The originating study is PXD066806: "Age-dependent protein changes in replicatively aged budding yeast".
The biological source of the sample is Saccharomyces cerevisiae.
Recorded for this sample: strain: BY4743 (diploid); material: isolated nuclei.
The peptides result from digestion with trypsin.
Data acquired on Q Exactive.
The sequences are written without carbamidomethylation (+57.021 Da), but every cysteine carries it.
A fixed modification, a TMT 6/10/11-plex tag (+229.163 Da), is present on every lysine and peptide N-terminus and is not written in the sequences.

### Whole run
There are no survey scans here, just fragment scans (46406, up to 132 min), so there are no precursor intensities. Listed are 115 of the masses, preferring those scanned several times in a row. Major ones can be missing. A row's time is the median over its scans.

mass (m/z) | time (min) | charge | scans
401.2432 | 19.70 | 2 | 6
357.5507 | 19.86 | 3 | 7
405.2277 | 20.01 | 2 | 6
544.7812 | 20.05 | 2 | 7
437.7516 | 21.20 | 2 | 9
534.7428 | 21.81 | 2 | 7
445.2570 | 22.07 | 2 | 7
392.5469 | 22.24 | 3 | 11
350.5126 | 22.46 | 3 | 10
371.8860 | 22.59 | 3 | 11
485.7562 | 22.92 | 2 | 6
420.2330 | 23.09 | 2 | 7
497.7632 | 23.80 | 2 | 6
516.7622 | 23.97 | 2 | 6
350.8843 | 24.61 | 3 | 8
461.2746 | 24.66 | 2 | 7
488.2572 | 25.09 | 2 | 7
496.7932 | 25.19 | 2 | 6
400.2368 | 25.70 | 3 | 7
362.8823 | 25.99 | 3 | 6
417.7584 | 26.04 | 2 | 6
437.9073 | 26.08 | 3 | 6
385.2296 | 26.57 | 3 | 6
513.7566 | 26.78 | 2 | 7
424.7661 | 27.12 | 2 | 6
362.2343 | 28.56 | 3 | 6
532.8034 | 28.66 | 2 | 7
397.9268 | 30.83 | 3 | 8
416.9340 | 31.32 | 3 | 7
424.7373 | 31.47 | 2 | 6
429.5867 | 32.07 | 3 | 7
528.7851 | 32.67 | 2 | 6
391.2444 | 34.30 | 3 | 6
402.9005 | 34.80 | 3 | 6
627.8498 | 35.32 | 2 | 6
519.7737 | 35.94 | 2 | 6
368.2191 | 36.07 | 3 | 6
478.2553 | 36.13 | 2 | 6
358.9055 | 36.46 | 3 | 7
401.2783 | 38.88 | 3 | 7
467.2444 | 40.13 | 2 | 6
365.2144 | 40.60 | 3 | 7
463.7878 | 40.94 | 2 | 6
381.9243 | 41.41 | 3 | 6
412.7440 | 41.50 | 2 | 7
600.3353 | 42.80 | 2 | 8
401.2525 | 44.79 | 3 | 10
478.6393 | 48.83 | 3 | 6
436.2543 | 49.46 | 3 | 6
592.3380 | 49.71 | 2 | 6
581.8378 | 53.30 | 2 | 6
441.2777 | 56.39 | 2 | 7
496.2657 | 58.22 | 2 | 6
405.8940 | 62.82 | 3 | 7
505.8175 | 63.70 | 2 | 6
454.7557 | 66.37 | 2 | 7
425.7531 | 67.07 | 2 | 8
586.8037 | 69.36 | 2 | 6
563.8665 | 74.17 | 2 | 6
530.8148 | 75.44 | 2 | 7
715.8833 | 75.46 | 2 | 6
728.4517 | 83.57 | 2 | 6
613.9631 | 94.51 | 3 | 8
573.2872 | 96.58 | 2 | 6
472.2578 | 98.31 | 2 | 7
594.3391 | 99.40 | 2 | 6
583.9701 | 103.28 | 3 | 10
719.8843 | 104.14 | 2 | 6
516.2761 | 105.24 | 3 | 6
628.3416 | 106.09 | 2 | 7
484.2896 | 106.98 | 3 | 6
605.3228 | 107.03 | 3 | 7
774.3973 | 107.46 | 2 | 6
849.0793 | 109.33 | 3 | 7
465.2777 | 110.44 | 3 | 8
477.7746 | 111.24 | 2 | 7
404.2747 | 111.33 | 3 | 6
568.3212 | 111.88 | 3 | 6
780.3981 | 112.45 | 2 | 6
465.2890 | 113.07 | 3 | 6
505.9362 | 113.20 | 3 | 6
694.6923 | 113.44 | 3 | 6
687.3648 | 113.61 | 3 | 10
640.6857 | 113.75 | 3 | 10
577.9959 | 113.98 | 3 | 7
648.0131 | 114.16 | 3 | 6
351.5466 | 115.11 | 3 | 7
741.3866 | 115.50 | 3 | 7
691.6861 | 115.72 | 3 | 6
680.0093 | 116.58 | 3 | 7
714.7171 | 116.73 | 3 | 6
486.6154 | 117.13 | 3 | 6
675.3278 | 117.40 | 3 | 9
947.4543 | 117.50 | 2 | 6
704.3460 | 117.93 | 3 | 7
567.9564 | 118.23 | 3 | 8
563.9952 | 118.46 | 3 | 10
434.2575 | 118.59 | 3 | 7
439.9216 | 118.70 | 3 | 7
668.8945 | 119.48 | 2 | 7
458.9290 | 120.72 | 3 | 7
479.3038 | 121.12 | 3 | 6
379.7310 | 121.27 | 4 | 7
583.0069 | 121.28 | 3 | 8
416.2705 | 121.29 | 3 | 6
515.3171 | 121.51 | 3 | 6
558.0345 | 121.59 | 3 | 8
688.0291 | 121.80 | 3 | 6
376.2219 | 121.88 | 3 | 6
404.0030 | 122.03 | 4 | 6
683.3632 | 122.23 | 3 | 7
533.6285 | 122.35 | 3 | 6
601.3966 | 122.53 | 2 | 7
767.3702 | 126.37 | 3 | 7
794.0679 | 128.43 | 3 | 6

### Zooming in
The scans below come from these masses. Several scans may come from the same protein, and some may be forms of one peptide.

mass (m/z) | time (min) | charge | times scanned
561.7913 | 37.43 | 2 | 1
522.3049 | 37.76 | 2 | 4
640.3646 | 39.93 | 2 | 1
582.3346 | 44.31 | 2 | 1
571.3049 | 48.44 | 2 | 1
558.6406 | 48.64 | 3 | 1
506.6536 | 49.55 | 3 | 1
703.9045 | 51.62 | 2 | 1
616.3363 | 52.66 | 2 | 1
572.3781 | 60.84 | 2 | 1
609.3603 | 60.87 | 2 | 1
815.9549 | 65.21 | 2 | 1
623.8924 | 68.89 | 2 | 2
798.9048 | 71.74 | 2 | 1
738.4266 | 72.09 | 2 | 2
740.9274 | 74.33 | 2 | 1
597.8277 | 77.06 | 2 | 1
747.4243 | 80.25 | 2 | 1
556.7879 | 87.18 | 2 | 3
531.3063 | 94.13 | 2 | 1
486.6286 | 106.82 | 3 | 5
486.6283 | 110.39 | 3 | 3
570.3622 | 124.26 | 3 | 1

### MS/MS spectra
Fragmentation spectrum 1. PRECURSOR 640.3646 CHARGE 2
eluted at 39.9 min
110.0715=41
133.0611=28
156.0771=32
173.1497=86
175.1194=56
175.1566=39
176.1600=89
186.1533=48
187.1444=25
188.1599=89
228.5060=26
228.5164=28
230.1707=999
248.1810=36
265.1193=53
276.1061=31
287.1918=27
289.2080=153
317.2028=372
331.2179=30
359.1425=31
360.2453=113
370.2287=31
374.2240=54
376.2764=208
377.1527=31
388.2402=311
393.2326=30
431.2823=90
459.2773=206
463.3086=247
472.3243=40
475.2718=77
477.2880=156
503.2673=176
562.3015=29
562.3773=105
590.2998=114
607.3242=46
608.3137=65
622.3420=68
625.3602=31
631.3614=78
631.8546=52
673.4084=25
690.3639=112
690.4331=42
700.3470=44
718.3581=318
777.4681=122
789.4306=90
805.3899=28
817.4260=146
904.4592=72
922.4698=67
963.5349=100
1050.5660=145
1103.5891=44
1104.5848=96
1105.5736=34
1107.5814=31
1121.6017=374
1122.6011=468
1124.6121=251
Leading candidate: SGESQVSK (99%)
Annotated peaks: {"230.1707": "whole tag", "289.2080": "a(1)", "317.2028": "b(1)", "374.2240": "b(2)", "376.2764": "y(1)", "463.3086": "y(2)", "475.2718": "a(3)", "503.2673": "b(3)", "562.3015": "a(4)", "562.3773": "y(3)", "590.2998": "b(4)", "631.3614": "parent-H2O²⁺", "631.8546": "parent-NH3²⁺", "673.4084": "y(4)-NH3", "690.3639": "a(5)", "690.4331": "y(4)", "700.3470": "b(5)-H2O", "718.3581": "b(5)", "777.4681": "y(5)", "789.4306": "a(6)", "817.4260": "b(6)", "904.4592": "b(7)", "963.5349": "y(7)"}

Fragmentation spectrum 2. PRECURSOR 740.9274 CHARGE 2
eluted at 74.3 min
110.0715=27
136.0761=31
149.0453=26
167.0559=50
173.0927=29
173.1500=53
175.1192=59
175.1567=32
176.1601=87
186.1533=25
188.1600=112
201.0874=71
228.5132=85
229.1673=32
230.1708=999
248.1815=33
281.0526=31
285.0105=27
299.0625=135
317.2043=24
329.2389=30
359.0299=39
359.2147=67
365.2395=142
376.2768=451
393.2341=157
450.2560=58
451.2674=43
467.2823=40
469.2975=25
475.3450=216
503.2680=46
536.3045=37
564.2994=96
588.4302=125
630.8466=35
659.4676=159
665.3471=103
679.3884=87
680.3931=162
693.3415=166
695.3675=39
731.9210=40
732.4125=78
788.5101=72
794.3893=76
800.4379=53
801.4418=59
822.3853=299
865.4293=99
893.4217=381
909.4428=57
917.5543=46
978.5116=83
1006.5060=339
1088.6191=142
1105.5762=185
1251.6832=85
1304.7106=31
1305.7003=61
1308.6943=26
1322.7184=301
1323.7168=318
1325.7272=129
Leading candidate: YGNEEALVK (99%)
Annotated peaks: {"136.0761": "immonium Y", "173.0927": "int(EA-CO)", "201.0874": "int(EA)", "230.1708": "whole tag", "365.2395": "a(1)", "376.2768": "y(1)", "393.2341": "b(1)", "450.2560": "b(2)", "475.3450": "y(2)", "536.3045": "a(3)", "564.2994": "b(3)", "588.4302": "y(3)", "659.4676": "y(4)", "665.3471": "a(4)", "693.3415": "b(4)", "731.9210": "parent-H2O²⁺", "732.4125": "parent-NH3²⁺", "788.5101": "y(5)", "794.3893": "a(5)", "822.3853": "b(5)", "865.4293": "a(6)", "893.4217": "b(6)", "917.5543": "y(6)", "978.5116": "a(7)", "1006.5060": "b(7)", "1088.6191": "y(8)", "1105.5762": "b(8)"}

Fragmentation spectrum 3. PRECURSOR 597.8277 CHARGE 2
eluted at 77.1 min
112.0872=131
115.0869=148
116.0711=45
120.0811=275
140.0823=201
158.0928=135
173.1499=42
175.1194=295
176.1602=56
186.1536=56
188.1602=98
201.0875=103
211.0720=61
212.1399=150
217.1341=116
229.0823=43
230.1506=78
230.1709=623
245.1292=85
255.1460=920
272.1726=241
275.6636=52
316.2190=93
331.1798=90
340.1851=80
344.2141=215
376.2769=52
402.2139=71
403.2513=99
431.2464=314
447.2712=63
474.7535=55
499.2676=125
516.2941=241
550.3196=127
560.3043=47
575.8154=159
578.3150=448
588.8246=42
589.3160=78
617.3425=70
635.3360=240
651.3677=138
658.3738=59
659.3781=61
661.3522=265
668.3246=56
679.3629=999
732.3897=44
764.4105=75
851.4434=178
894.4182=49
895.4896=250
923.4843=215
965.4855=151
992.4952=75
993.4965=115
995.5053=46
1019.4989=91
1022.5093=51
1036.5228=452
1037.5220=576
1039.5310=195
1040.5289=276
Leading candidate: NSFTPFPR (99%)
Annotated peaks: {"112.0872": "immonium R-NH3", "120.0811": "immonium F", "158.0928": "y(1)-NH3", "175.1194": "y(1)", "217.1341": "int(PF-CO)", "230.1709": "whole tag", "245.1292": "int(PF)", "255.1460": "y(2)-NH3", "272.1726": "y(2)", "316.2190": "a(1)", "344.2141": "b(1)", "402.2139": "y(3)-NH3", "403.2513": "a(2)", "431.2464": "b(2)", "499.2676": "y(4)-NH3", "516.2941": "y(4)", "550.3196": "a(3)", "560.3043": "b(3)-H2O", "578.3150": "b(3)", "588.8246": "parent-H2O²⁺", "589.3160": "parent-NH3²⁺", "617.3425": "y(5)", "651.3677": "a(4)", "661.3522": "b(4)-H2O", "679.3629": "b(4)", "764.4105": "y(6)", "851.4434": "y(7)", "895.4896": "a(6)", "923.4843": "b(6)"}

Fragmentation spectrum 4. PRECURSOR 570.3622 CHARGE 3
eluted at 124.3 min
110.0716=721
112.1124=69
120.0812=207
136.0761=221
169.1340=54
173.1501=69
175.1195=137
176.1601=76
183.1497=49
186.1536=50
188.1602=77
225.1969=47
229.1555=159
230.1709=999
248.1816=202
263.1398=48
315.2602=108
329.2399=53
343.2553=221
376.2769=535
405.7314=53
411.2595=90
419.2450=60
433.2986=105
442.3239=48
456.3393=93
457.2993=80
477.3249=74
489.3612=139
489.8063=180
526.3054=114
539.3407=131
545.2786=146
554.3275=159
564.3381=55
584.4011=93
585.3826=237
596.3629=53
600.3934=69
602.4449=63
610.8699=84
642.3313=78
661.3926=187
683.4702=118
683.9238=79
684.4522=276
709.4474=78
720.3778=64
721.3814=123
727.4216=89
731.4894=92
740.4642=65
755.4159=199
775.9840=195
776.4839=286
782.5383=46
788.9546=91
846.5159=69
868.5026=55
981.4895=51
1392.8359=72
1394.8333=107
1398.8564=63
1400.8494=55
Leading candidate: LYKDEIIK (99%)
Annotated peaks: {"136.0761": "immonium Y", "230.1709": "whole tag", "315.2602": "a(1)", "343.2553": "b(1)", "376.2769": "y(1)", "489.3612": "y(2)", "489.8063": "b(4)²⁺", "554.3275": "b(5)²⁺", "602.4449": "y(3)", "610.8699": "b(6)²⁺", "683.9238": "y(7)²⁺", "731.4894": "y(4)", "846.5159": "y(5)"}

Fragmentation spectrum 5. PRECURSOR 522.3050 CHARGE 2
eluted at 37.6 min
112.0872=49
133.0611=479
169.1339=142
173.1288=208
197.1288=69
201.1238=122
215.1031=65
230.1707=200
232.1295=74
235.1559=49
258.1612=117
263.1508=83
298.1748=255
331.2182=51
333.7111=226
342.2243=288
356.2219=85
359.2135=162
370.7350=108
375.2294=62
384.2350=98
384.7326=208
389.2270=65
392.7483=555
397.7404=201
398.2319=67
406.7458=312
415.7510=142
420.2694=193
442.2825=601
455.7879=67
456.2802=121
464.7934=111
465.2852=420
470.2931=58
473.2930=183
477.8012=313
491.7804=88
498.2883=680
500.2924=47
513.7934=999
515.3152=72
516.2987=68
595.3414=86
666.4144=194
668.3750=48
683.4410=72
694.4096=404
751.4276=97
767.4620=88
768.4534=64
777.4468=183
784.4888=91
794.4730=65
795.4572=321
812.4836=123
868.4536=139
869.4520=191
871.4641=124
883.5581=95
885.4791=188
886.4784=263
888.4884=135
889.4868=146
Leading candidate: ERPVTVN (95%)
Annotated peaks: {"112.0872": "immonium R-NH3", "133.0611": "y(1)", "215.1031": "y(2)-NH3", "230.1707": "whole tag", "232.1295": "y(2)", "298.1748": "int(PVT)", "331.2182": "a(1)", "356.2219": "b(4)²⁺", "359.2135": "b(1)", "397.7404": "b(5)-H2O²⁺", "398.2319": "b(5)-NH3²⁺", "406.7458": "b(5)²⁺", "456.2802": "b(6)²⁺", "498.2883": "b(2)-NH3", "513.7934": "parent-NH3²⁺", "515.3152": "b(2)", "595.3414": "b(3)-NH3", "668.3750": "y(6)-NH3", "694.4096": "b(4)-NH3", "784.4888": "a(5)", "794.4730": "b(5)-H2O", "795.4572": "b(5)-NH3", "812.4836": "b(5)"}

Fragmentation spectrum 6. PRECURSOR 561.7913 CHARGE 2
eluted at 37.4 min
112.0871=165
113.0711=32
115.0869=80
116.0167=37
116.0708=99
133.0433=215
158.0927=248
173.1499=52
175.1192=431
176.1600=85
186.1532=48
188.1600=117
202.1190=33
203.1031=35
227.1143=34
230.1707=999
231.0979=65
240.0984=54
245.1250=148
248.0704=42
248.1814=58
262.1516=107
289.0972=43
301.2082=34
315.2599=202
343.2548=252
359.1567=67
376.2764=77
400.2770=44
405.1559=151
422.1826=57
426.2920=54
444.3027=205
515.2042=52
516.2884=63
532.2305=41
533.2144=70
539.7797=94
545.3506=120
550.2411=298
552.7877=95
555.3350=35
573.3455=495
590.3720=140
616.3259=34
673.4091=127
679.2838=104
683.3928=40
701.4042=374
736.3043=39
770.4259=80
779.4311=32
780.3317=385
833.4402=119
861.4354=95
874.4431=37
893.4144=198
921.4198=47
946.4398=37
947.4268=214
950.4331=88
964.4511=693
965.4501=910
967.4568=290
Leading candidate: LTEQCSR (99%)
Annotated peaks: {"112.0871": "immonium R-NH3", "133.0433": "immonium C(cam)", "158.0927": "y(1)-NH3", "175.1192": "y(1)", "203.1031": "int(TE-CO)", "230.1707": "whole tag", "231.0979": "int(TE)", "245.1250": "y(2)-NH3", "248.0704": "int(CS)", "262.1516": "y(2)", "289.0972": "int(QC)", "315.2599": "a(1)", "343.2548": "b(1)", "359.1567": "int(TEQ)", "405.1559": "y(3)-NH3", "422.1826": "y(3)", "426.2920": "b(2)-H2O", "444.3027": "b(2)", "532.2305": "y(4)-H2O", "533.2144": "y(4)-NH3", "545.3506": "a(3)", "550.2411": "y(4)", "552.7877": "parent-H2O²⁺", "555.3350": "b(3)-H2O", "573.3455": "b(3)", "673.4091": "a(4)", "679.2838": "y(5)", "683.3928": "b(4)-H2O", "701.4042": "b(4)", "780.3317": "y(6)", "833.4402": "a(5)", "861.4354": "b(5)"}

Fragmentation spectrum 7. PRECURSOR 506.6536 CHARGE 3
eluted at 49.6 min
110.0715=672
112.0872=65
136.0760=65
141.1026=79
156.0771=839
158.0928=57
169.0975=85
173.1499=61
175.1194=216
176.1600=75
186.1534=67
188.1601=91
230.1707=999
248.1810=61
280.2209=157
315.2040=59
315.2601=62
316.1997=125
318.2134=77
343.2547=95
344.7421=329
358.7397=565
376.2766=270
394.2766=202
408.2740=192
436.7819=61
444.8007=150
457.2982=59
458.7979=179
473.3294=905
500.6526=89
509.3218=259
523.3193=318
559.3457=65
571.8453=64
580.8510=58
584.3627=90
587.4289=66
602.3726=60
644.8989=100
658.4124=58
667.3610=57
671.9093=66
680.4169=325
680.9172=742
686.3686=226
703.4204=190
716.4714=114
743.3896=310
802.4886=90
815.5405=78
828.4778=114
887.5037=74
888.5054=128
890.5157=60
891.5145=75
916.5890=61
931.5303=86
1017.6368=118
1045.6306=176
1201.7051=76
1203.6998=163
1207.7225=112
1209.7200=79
Leading candidate: KEVTEPK (99%)
Annotated peaks: {"230.1707": "whole tag", "358.7397": "b(2)²⁺", "376.2766": "y(1)", "408.2740": "b(3)²⁺", "458.7979": "b(4)²⁺", "473.3294": "y(2)", "500.6526": "parent-H2O³⁺", "523.3193": "b(5)²⁺", "571.8453": "b(6)²⁺", "584.3627": "y(3)-H2O", "587.4289": "b(1)", "602.3726": "y(3)", "703.4204": "y(4)", "716.4714": "b(2)", "802.4886": "y(5)", "815.5405": "b(3)", "916.5890": "b(4)", "931.5303": "y(6)", "1017.6368": "a(5)", "1045.6306": "b(5)"}

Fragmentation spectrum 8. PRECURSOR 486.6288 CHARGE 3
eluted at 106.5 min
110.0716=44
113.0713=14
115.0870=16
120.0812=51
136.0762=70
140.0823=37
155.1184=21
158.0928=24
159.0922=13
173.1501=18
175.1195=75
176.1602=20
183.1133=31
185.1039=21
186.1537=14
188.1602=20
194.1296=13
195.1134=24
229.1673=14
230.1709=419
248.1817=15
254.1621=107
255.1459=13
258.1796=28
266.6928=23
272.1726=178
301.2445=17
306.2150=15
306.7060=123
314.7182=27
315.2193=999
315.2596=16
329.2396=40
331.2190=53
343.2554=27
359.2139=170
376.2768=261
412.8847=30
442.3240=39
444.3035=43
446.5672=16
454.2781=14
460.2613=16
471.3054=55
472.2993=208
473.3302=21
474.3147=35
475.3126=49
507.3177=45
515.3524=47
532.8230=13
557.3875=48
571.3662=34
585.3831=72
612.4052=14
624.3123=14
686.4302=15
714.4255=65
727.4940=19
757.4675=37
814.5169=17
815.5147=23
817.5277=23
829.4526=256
Leading candidate: ELIEDPRK (99%)
Annotated peaks: {"230.1709": "whole tag", "254.1621": "int(PR)", "258.1796": "y(2)-NH3²⁺", "266.6928": "y(2)²⁺", "306.7060": "y(3)-NH3²⁺", "315.2193": "y(3)²⁺", "331.2190": "a(1)", "359.2139": "b(1)", "376.2768": "y(1)", "444.3035": "a(2)", "472.2993": "b(2)", "515.3524": "y(2)-NH3", "557.3875": "a(3)", "585.3831": "b(3)", "612.4052": "y(3)-NH3", "686.4302": "a(4)", "714.4255": "b(4)", "829.4526": "b(5)"}

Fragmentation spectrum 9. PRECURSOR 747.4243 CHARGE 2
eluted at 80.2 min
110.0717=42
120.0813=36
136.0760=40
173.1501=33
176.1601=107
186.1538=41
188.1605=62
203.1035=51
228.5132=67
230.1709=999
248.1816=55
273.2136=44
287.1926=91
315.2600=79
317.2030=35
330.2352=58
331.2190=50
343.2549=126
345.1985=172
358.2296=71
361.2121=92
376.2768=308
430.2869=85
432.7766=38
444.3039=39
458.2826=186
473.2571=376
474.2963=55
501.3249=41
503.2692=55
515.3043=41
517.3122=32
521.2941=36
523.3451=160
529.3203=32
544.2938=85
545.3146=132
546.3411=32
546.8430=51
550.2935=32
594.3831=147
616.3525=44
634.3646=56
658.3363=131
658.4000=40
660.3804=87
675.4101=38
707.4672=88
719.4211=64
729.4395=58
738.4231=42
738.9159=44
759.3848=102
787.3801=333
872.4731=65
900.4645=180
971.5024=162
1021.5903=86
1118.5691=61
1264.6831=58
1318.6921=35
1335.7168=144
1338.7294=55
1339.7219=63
Leading candidate: GADANELAFK (99%)
Annotated peaks: {"120.0813": "immonium F", "230.1709": "whole tag", "287.1926": "b(1)", "330.2352": "a(2)", "358.2296": "b(2)", "376.2768": "y(1)", "473.2571": "b(3)", "523.3451": "y(2)", "544.2938": "b(4)", "594.3831": "y(3)", "658.3363": "b(5)", "707.4672": "y(4)", "738.4231": "parent-H2O²⁺", "738.9159": "parent-NH3²⁺", "759.3848": "a(6)", "787.3801": "b(6)", "872.4731": "a(7)", "900.4645": "b(7)", "971.5024": "b(8)", "1021.5903": "y(7)", "1118.5691": "b(9)"}

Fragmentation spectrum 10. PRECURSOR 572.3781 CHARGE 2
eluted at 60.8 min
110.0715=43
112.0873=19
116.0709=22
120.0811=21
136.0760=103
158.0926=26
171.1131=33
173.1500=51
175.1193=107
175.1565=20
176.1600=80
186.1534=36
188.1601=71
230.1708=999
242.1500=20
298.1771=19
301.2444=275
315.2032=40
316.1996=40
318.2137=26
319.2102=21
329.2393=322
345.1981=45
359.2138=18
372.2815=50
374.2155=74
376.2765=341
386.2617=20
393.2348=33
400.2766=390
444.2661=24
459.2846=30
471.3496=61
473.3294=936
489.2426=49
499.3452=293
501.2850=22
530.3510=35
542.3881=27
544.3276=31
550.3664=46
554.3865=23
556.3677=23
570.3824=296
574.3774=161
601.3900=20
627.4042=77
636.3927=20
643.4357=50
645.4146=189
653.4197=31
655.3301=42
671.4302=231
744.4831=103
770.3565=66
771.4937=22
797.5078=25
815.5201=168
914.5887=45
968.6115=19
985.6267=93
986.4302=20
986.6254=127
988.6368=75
Leading candidate: VAVATPK (99%)
Annotated peaks: {"171.1131": "int(AV)", "230.1708": "whole tag", "242.1500": "int(AVA)", "301.2444": "a(1)", "329.2393": "b(1)", "372.2815": "a(2)", "376.2765": "y(1)", "400.2766": "b(2)", "471.3496": "a(3)", "473.3294": "y(2)", "499.3452": "b(3)", "542.3881": "a(4)", "556.3677": "y(3)-H2O", "570.3824": "b(4)", "574.3774": "y(3)", "627.4042": "y(4)-H2O", "643.4357": "a(5)", "645.4146": "y(4)", "653.4197": "b(5)-H2O", "671.4302": "b(5)", "744.4831": "y(5)", "797.5078": "y(6)-H2O", "815.5201": "y(6)"}

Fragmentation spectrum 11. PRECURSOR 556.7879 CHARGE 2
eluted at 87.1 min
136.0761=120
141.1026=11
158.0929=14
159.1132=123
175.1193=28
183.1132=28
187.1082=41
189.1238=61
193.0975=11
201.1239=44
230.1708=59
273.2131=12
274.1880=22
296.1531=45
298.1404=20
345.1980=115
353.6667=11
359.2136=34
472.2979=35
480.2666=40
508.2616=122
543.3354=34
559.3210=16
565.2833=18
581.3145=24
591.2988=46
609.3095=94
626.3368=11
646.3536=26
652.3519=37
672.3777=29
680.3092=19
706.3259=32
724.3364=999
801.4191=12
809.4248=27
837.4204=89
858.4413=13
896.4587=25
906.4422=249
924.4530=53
Leading candidate: DYTDISVA (99%)
Annotated peaks: {"136.0761": "immonium Y", "159.1132": "int(SV-CO)", "183.1132": "int(IS-H2O)", "187.1082": "int(SV)", "189.1238": "y(2)", "201.1239": "int(IS)", "230.1708": "whole tag", "345.1980": "b(1)", "480.2666": "a(2)", "508.2616": "b(2)", "581.3145": "a(3)", "591.2988": "b(3)-H2O", "609.3095": "b(3)", "706.3259": "b(4)-H2O", "724.3364": "b(4)", "809.4248": "a(5)", "837.4204": "b(5)", "896.4587": "a(6)", "906.4422": "b(6)-H2O", "924.4530": "b(6)"}

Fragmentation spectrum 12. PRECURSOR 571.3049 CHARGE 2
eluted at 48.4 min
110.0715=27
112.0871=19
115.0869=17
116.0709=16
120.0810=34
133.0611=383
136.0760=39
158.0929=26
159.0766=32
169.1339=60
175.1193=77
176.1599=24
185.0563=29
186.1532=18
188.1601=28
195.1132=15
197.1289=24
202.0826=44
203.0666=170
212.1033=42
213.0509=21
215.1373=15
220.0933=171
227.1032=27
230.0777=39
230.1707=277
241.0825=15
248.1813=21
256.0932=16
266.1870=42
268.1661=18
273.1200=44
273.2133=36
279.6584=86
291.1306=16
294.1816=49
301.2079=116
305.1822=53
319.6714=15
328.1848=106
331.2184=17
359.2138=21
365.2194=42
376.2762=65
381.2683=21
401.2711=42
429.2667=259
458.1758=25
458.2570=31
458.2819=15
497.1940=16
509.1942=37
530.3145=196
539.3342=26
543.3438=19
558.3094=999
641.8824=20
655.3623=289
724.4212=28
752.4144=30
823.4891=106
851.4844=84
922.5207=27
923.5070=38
Leading candidate: AQEPPVASN (99%)
Annotated peaks: {"133.0611": "y(1)", "159.0766": "int(AS)", "169.1339": "int(PV-CO)", "195.1132": "int(PP)", "197.1289": "int(PV)", "202.0826": "y(2)-H2O", "203.0666": "y(2)-NH3", "220.0933": "y(2)", "227.1032": "int(EP)", "230.1707": "whole tag", "268.1661": "int(PVA)", "273.1200": "y(3)-H2O", "273.2133": "a(1)", "291.1306": "y(3)", "294.1816": "int(PPV)", "301.2079": "b(1)", "365.2194": "int(PPVA)", "401.2711": "a(2)", "429.2667": "b(2)", "530.3145": "a(3)", "558.3094": "b(3)", "655.3623": "b(4)", "724.4212": "a(5)", "752.4144": "b(5)", "823.4891": "a(6)", "851.4844": "b(6)", "922.5207": "b(7)"}

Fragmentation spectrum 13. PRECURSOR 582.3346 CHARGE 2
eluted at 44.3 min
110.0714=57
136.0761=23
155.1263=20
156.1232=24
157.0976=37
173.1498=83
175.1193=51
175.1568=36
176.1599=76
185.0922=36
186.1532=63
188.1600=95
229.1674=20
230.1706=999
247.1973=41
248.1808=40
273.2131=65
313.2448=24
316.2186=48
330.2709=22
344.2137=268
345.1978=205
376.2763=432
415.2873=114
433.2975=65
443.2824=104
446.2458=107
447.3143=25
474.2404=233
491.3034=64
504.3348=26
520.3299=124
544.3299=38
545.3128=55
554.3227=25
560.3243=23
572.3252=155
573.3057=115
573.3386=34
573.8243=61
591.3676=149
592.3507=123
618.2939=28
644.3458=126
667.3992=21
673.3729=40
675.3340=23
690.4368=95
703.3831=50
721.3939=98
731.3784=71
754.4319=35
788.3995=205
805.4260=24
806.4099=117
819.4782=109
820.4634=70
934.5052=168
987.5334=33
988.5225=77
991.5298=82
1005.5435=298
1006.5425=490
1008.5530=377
Leading candidate: DEVASGK (99%)
Annotated peaks: {"230.1706": "whole tag", "345.1978": "b(1)", "376.2763": "y(1)", "415.2873": "y(2)-H2O", "433.2975": "y(2)", "446.2458": "a(2)", "474.2404": "b(2)", "520.3299": "y(3)", "545.3128": "a(3)", "573.3057": "b(3)", "573.3386": "parent-H2O²⁺", "573.8243": "parent-NH3²⁺", "591.3676": "y(4)", "644.3458": "b(4)", "690.4368": "y(5)", "703.3831": "a(5)", "731.3784": "b(5)", "788.3995": "b(6)", "819.4782": "y(6)"}

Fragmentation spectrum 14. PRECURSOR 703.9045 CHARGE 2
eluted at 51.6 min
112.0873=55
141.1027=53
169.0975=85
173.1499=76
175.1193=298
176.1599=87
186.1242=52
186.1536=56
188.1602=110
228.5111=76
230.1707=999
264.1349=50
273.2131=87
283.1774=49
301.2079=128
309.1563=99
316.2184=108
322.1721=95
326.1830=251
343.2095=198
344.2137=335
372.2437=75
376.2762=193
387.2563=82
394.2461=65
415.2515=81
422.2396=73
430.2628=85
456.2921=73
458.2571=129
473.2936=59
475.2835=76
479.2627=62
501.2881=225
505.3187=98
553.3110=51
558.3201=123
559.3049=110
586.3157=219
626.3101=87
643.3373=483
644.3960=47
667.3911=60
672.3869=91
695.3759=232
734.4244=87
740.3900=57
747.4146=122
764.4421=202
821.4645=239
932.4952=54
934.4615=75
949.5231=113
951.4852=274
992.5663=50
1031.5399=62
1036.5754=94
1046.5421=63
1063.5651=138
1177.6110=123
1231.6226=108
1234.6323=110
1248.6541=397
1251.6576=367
Leading candidate: NASGITQEK with an M+1 precursor (85%); or something else (15%)
Annotated peaks: {"230.1707": "whole tag", "316.2184": "a(1)", "344.2137": "b(1)", "376.2762": "y(1)", "387.2563": "a(2)", "415.2515": "b(2)", "505.3187": "y(2)", "559.3049": "b(4)", "644.3960": "a(5)", "672.3869": "b(5)", "734.4244": "y(4)"}

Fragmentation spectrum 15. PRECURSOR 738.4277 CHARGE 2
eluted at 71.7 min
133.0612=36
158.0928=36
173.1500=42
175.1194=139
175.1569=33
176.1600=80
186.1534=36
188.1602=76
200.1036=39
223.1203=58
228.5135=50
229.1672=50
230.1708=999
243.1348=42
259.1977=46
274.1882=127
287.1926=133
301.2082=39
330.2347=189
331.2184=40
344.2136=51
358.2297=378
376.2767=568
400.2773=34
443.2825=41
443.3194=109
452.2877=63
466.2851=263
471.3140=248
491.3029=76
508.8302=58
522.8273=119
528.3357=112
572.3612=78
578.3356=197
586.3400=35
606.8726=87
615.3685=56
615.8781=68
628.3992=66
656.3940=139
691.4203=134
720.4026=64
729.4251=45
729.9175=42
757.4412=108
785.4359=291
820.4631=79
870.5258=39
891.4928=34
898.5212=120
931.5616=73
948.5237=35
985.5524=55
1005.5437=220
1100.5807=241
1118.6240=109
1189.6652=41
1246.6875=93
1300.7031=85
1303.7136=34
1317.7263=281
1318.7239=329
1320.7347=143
Leading candidate: GAIGQEISDK (99%)
Annotated peaks: {"230.1708": "whole tag", "243.1348": "int(EI)", "259.1977": "a(1)", "287.1926": "b(1)", "330.2347": "a(2)", "358.2297": "b(2)", "376.2767": "y(1)", "443.3194": "a(3)", "471.3140": "b(3)", "491.3029": "y(2)", "528.3357": "b(4)", "578.3356": "y(3)", "628.3992": "a(5)", "656.3940": "b(5)", "691.4203": "y(4)", "729.4251": "parent-H2O²⁺", "729.9175": "parent-NH3²⁺", "757.4412": "a(6)", "785.4359": "b(6)", "820.4631": "y(5)", "870.5258": "a(7)", "898.5212": "b(7)", "948.5237": "y(6)", "985.5524": "b(8)", "1005.5437": "y(7)", "1100.5807": "b(9)", "1118.6240": "y(8)", "1189.6652": "y(9)"}

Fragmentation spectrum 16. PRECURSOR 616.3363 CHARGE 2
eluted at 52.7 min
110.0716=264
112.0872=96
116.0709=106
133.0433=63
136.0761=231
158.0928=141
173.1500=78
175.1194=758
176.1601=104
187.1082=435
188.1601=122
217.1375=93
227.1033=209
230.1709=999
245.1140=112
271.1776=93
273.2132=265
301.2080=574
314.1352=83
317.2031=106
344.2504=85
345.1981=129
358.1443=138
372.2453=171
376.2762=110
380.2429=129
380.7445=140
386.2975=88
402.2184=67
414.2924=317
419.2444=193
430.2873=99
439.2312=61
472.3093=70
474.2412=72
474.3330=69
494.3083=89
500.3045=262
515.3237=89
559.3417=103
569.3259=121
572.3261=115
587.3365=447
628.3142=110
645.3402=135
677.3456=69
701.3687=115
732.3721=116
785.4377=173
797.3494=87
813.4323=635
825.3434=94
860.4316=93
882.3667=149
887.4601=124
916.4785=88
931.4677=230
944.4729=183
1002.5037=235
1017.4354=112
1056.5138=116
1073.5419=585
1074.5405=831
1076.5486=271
Leading candidate: AAQSPEMIR (99%)
Annotated peaks: {"112.0872": "immonium R-NH3", "158.0928": "y(1)-NH3", "175.1194": "y(1)", "230.1709": "whole tag", "271.1776": "y(2)-NH3", "273.2132": "a(1)", "301.2080": "b(1)", "314.1352": "int(SPE)", "344.2504": "a(2)", "358.1443": "int(PEM)", "372.2453": "b(2)", "402.2184": "y(3)-NH3", "419.2444": "y(3)", "472.3093": "a(3)", "500.3045": "b(3)", "559.3417": "a(4)", "569.3259": "b(4)-H2O", "587.3365": "b(4)", "628.3142": "y(5)-NH3", "645.3402": "y(5)", "732.3721": "y(6)", "785.4377": "a(6)", "813.4323": "b(6)", "860.4316": "y(7)", "916.4785": "a(7)", "931.4677": "y(8)", "944.4729": "b(7)"}

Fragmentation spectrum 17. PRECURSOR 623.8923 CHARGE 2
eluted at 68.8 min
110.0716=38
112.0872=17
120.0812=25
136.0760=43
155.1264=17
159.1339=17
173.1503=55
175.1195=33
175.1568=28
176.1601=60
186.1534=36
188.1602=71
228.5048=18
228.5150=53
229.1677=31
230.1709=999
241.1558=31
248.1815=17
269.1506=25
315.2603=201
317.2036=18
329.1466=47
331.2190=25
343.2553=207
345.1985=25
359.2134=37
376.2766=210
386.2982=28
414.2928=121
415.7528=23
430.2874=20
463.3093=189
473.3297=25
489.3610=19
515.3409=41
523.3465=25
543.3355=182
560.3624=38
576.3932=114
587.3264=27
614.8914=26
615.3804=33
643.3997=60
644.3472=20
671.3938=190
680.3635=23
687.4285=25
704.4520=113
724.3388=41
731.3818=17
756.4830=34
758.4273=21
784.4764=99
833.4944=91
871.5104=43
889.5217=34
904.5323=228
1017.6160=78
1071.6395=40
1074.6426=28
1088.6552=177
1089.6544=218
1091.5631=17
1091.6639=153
Leading candidate: IAEQISK (45%); or LAEQISK (45%)
Annotated peaks, taking the likeliest candidate: {"230.1709": "whole tag", "315.2603": "a(1)", "329.1466": "int(AEQ)", "343.2553": "b(1)", "376.2766": "y(1)", "386.2982": "a(2)", "414.2928": "b(2)", "463.3093": "y(2)", "515.3409": "a(3)", "543.3355": "b(3)", "576.3932": "y(3)", "614.8914": "parent-H2O²⁺", "615.3804": "parent-NH3²⁺", "643.3997": "a(4)", "671.3938": "b(4)", "687.4285": "y(4)-NH3", "704.4520": "y(4)", "756.4830": "a(5)", "784.4764": "b(5)", "833.4944": "y(5)", "871.5104": "b(6)", "904.5323": "y(6)"}

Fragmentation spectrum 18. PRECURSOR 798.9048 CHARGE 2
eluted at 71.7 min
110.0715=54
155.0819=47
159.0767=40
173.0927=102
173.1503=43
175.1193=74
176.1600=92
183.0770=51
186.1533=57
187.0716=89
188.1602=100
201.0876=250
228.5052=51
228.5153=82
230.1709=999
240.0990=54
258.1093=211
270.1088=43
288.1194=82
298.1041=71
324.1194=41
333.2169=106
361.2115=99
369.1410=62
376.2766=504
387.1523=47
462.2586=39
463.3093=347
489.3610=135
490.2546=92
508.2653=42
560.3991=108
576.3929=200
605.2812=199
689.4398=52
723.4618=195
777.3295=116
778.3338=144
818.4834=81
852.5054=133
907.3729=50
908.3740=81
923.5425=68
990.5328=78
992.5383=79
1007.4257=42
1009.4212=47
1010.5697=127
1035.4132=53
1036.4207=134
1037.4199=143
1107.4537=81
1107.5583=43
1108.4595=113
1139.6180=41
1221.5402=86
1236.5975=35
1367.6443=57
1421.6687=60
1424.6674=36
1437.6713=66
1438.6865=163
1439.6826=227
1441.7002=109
Leading candidate: MEDGDEEALK with an M+2 precursor (99%)
Annotated peaks: {"230.1709": "whole tag", "333.2169": "a(1)", "361.2115": "b(1)", "376.2766": "y(1)", "462.2586": "a(2)", "489.3610": "y(2)", "490.2546": "b(2)", "560.3991": "y(3)", "605.2812": "b(3)", "689.4398": "y(4)", "777.3295": "b(5)", "778.3338": "b(5)+i", "818.4834": "y(5)", "990.5328": "y(7)", "1007.4257": "a(7)", "1035.4132": "b(7)", "1036.4207": "b(7)+i", "1037.4199": "b(7)+2i"}

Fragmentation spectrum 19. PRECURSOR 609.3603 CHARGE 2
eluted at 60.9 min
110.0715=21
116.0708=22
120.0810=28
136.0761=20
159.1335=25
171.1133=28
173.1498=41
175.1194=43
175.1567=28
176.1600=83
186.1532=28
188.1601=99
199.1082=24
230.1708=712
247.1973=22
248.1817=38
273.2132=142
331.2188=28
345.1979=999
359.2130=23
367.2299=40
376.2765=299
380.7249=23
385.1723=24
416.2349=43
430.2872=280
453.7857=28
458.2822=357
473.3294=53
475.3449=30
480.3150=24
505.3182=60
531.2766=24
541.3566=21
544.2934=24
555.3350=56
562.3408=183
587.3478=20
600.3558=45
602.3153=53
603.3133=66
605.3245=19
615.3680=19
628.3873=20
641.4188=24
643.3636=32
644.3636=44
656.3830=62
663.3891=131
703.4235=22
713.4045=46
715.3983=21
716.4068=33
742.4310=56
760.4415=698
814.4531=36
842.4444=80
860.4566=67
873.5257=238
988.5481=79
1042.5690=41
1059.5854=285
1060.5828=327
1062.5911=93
Leading candidate: DLPTGEK (99%)
Annotated peaks: {"171.1133": "int(PT-CO)", "199.1082": "int(PT)", "230.1708": "whole tag", "345.1979": "b(1)", "376.2765": "y(1)", "380.7249": "y(5)²⁺", "385.1723": "int(PTGE)", "430.2872": "a(2)", "458.2822": "b(2)", "505.3182": "y(2)", "555.3350": "b(3)", "562.3408": "y(3)", "600.3558": "parent-H2O²⁺", "628.3873": "a(4)", "656.3830": "b(4)", "663.3891": "y(4)", "713.4045": "b(5)", "742.4310": "y(5)-H2O", "760.4415": "y(5)", "814.4531": "a(6)", "842.4444": "b(6)", "873.5257": "y(6)"}

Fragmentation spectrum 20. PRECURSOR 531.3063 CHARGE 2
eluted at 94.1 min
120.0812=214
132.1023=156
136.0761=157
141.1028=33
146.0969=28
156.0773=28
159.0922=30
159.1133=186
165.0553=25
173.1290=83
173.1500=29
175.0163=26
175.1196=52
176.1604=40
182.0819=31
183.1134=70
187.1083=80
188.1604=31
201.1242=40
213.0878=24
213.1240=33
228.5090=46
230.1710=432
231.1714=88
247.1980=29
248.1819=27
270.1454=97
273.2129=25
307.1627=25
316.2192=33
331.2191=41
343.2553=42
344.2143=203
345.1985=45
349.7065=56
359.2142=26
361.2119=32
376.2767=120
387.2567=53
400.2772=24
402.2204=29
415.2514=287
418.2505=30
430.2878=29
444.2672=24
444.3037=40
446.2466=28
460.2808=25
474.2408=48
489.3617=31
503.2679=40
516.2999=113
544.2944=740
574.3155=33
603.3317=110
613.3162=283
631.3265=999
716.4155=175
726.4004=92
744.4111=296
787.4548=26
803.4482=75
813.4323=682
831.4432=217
Leading candidate: NAESLSVL (99%)
Annotated peaks: {"132.1023": "y(1)", "159.1133": "int(SV-CO)", "173.1290": "int(SL-CO)", "183.1134": "int(SL-H2O)", "187.1083": "int(SV)", "201.1242": "int(SL)", "230.1710": "whole tag", "231.1714": "y(2)", "316.2192": "a(1)", "344.2143": "b(1)", "387.2567": "a(2)", "415.2514": "b(2)", "516.2999": "a(3)", "544.2944": "b(3)", "603.3317": "a(4)", "613.3162": "b(4)-H2O", "631.3265": "b(4)", "716.4155": "a(5)", "726.4004": "b(5)-H2O", "744.4111": "b(5)", "803.4482": "a(6)", "813.4323": "b(6)-H2O", "831.4432": "b(6)"}

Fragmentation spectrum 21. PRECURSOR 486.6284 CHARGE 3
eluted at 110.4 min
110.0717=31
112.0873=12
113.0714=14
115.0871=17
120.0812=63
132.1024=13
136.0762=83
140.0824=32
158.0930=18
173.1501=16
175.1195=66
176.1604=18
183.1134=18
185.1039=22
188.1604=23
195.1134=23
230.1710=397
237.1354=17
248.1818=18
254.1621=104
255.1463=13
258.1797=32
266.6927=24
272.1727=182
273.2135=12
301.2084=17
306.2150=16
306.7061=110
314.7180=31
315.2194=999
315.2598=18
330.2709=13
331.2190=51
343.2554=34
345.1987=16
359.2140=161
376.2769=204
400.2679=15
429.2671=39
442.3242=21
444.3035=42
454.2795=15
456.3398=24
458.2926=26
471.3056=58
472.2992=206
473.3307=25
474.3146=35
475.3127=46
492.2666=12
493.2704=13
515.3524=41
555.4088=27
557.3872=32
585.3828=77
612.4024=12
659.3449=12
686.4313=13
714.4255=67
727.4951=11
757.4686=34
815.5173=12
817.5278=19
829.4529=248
Same precursor as scan 8, but 4 min later. Shared peaks include scan 8's b(1), b(2), b(3), b(4), b(5), y(1), y(2)²⁺ and y(3)²⁺.
Leading candidate: ELIEDPRK (99%)
Annotated peaks: {"112.0873": "immonium R-NH3", "230.1710": "whole tag", "254.1621": "int(PR)", "258.1797": "y(2)-NH3²⁺", "266.6927": "y(2)²⁺", "306.7061": "y(3)-NH3²⁺", "315.2194": "y(3)²⁺", "331.2190": "a(1)", "359.2140": "b(1)", "376.2769": "y(1)", "444.3035": "a(2)", "472.2992": "b(2)", "515.3524": "y(2)-NH3", "557.3872": "a(3)", "585.3828": "b(3)", "612.4024": "y(3)-NH3", "686.4313": "a(4)", "714.4255": "b(4)", "829.4529": "b(5)"}

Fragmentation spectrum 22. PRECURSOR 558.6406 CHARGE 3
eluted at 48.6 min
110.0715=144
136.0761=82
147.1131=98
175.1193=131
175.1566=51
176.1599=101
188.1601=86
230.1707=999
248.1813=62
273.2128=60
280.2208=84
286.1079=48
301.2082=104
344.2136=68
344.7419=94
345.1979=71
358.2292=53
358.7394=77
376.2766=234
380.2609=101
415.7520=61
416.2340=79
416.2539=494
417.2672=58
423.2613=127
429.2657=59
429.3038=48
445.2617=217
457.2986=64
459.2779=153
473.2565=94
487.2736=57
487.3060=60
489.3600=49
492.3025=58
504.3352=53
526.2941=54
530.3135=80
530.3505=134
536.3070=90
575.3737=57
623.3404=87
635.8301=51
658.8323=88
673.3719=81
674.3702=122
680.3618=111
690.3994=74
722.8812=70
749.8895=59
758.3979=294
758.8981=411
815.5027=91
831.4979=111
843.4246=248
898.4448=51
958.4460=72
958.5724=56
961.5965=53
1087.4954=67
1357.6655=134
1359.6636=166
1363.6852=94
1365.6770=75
Leading candidate: KEDYGSCK (99%)
Annotated peaks: {"136.0761": "immonium Y", "230.1707": "whole tag", "358.7394": "b(2)²⁺", "376.2766": "y(1)", "416.2539": "b(3)²⁺", "526.2941": "b(5)²⁺", "536.3070": "y(2)", "623.3404": "y(3)", "680.3618": "y(4)", "831.4979": "b(3)", "843.4246": "y(5)", "958.4460": "y(6)", "1087.4954": "y(7)"}

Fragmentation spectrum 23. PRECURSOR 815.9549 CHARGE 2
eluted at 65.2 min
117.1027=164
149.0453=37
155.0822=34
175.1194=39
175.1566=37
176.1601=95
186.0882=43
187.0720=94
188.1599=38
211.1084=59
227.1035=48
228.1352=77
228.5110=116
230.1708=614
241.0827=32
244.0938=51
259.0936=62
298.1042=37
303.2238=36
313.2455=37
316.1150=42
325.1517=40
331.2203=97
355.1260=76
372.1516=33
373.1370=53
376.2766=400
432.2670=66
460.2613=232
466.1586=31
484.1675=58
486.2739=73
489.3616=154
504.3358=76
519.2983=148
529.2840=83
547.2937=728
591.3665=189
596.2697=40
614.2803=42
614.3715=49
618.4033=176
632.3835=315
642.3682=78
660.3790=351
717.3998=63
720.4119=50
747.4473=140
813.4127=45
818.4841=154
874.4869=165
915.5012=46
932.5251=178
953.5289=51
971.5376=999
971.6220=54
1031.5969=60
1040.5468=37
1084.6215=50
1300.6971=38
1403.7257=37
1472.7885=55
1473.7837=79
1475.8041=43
Leading candidate: TESIPGPESQK (99%)
Annotated peaks: {"155.0822": "int(PG)", "227.1035": "int(PE)", "230.1708": "whole tag", "303.2238": "a(1)", "331.2203": "b(1)", "376.2766": "y(1)", "432.2670": "a(2)", "460.2613": "b(2)", "486.2739": "y(7)²⁺", "504.3358": "y(2)", "519.2983": "a(3)", "529.2840": "b(3)-H2O", "547.2937": "b(3)", "591.3665": "y(3)", "596.2697": "int(PGPESQ)", "632.3835": "a(4)", "642.3682": "b(4)-H2O", "660.3790": "b(4)", "720.4119": "y(4)", "874.4869": "y(6)", "953.5289": "y(7)-H2O", "971.5376": "y(7)", "1040.5468": "b(8)", "1084.6215": "y(8)", "1300.6971": "y(10)"}

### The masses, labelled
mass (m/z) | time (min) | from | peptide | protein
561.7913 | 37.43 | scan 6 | LTEQCSR | UGA1
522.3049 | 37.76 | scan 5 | ERPVTVN | KGD2
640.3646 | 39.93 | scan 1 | SGESQVSK | YDR341C (or a close relative)
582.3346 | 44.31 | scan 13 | DEVASGK | FUM1
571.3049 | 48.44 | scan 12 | AQEPPVASN | KGD2
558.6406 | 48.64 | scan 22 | KEDYGSCK | YDR341C
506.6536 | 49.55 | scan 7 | KEVTEPK | KGD2
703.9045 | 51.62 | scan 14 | NASGITQEK with an M+1 precursor | YDR341C
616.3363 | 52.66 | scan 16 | AAQSPEMIR | UGA1
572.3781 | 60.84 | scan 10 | VAVATPK | KGD2
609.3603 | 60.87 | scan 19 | DLPTGEK | UGA1
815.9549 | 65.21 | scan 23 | TESIPGPESQK | UGA1
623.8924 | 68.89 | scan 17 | IAEQISK (I or L uncertain) | FUM1 (or a close relative)
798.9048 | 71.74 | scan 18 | MEDGDEEALK with an M+2 precursor | YDR341C
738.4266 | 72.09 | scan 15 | GAIGQEISDK | UGA1
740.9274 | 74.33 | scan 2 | YGNEEALVK | YDR341C
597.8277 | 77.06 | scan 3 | NSFTPFPR | KGD2
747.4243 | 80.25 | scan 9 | GADANELAFK | UGA1
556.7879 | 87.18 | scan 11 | DYTDISVA | KGD2
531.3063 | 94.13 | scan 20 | NAESLSVL | KGD2
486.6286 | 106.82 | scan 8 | ELIEDPRK | KGD2
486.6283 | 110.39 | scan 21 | ELIEDPRK | KGD2
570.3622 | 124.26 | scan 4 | LYKDEIIK | KGD2

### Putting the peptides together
- Scans 1, 2, 14, 18 and 22: 5 peptides of Arginine--tRNA ligase, cytoplasmic (YDR341C, Q05506). These scans cover residues 131-138, 206-214, 255-264, 292-299 and 502-510 of its 607 residues. 1 of the peptides could also come from a close relative.
- Scans 3, 4, 5, 7, 8, 10, 11, 12, 20 and 21: 9 peptides of Dihydrolipoyllysine-residue succinyltransferase component of 2-oxoglutarate dehydrogenase complex, mitochondrial (KGD2, P19262). These scans cover residues 200-206, 218-233, 278-285, 324-336, 345-352, 412-418 and 452-459 of its 463 residues.
- Scans 6, 9, 15, 16, 19 and 23: 6 peptides of 4-aminobutyrate aminotransferase (UGA1, P17649). These scans cover residues 19-29, 87-95, 135-144, 363-372, 374-380 and 415-421 of its 471 residues.
- Scans 13 and 17: 2 peptides of Fumarate hydratase, mitochondrial (FUM1, P08417). These scans cover residues 104-110 and 271-277 of its 488 residues. 1 of the peptides could also come from a close relative.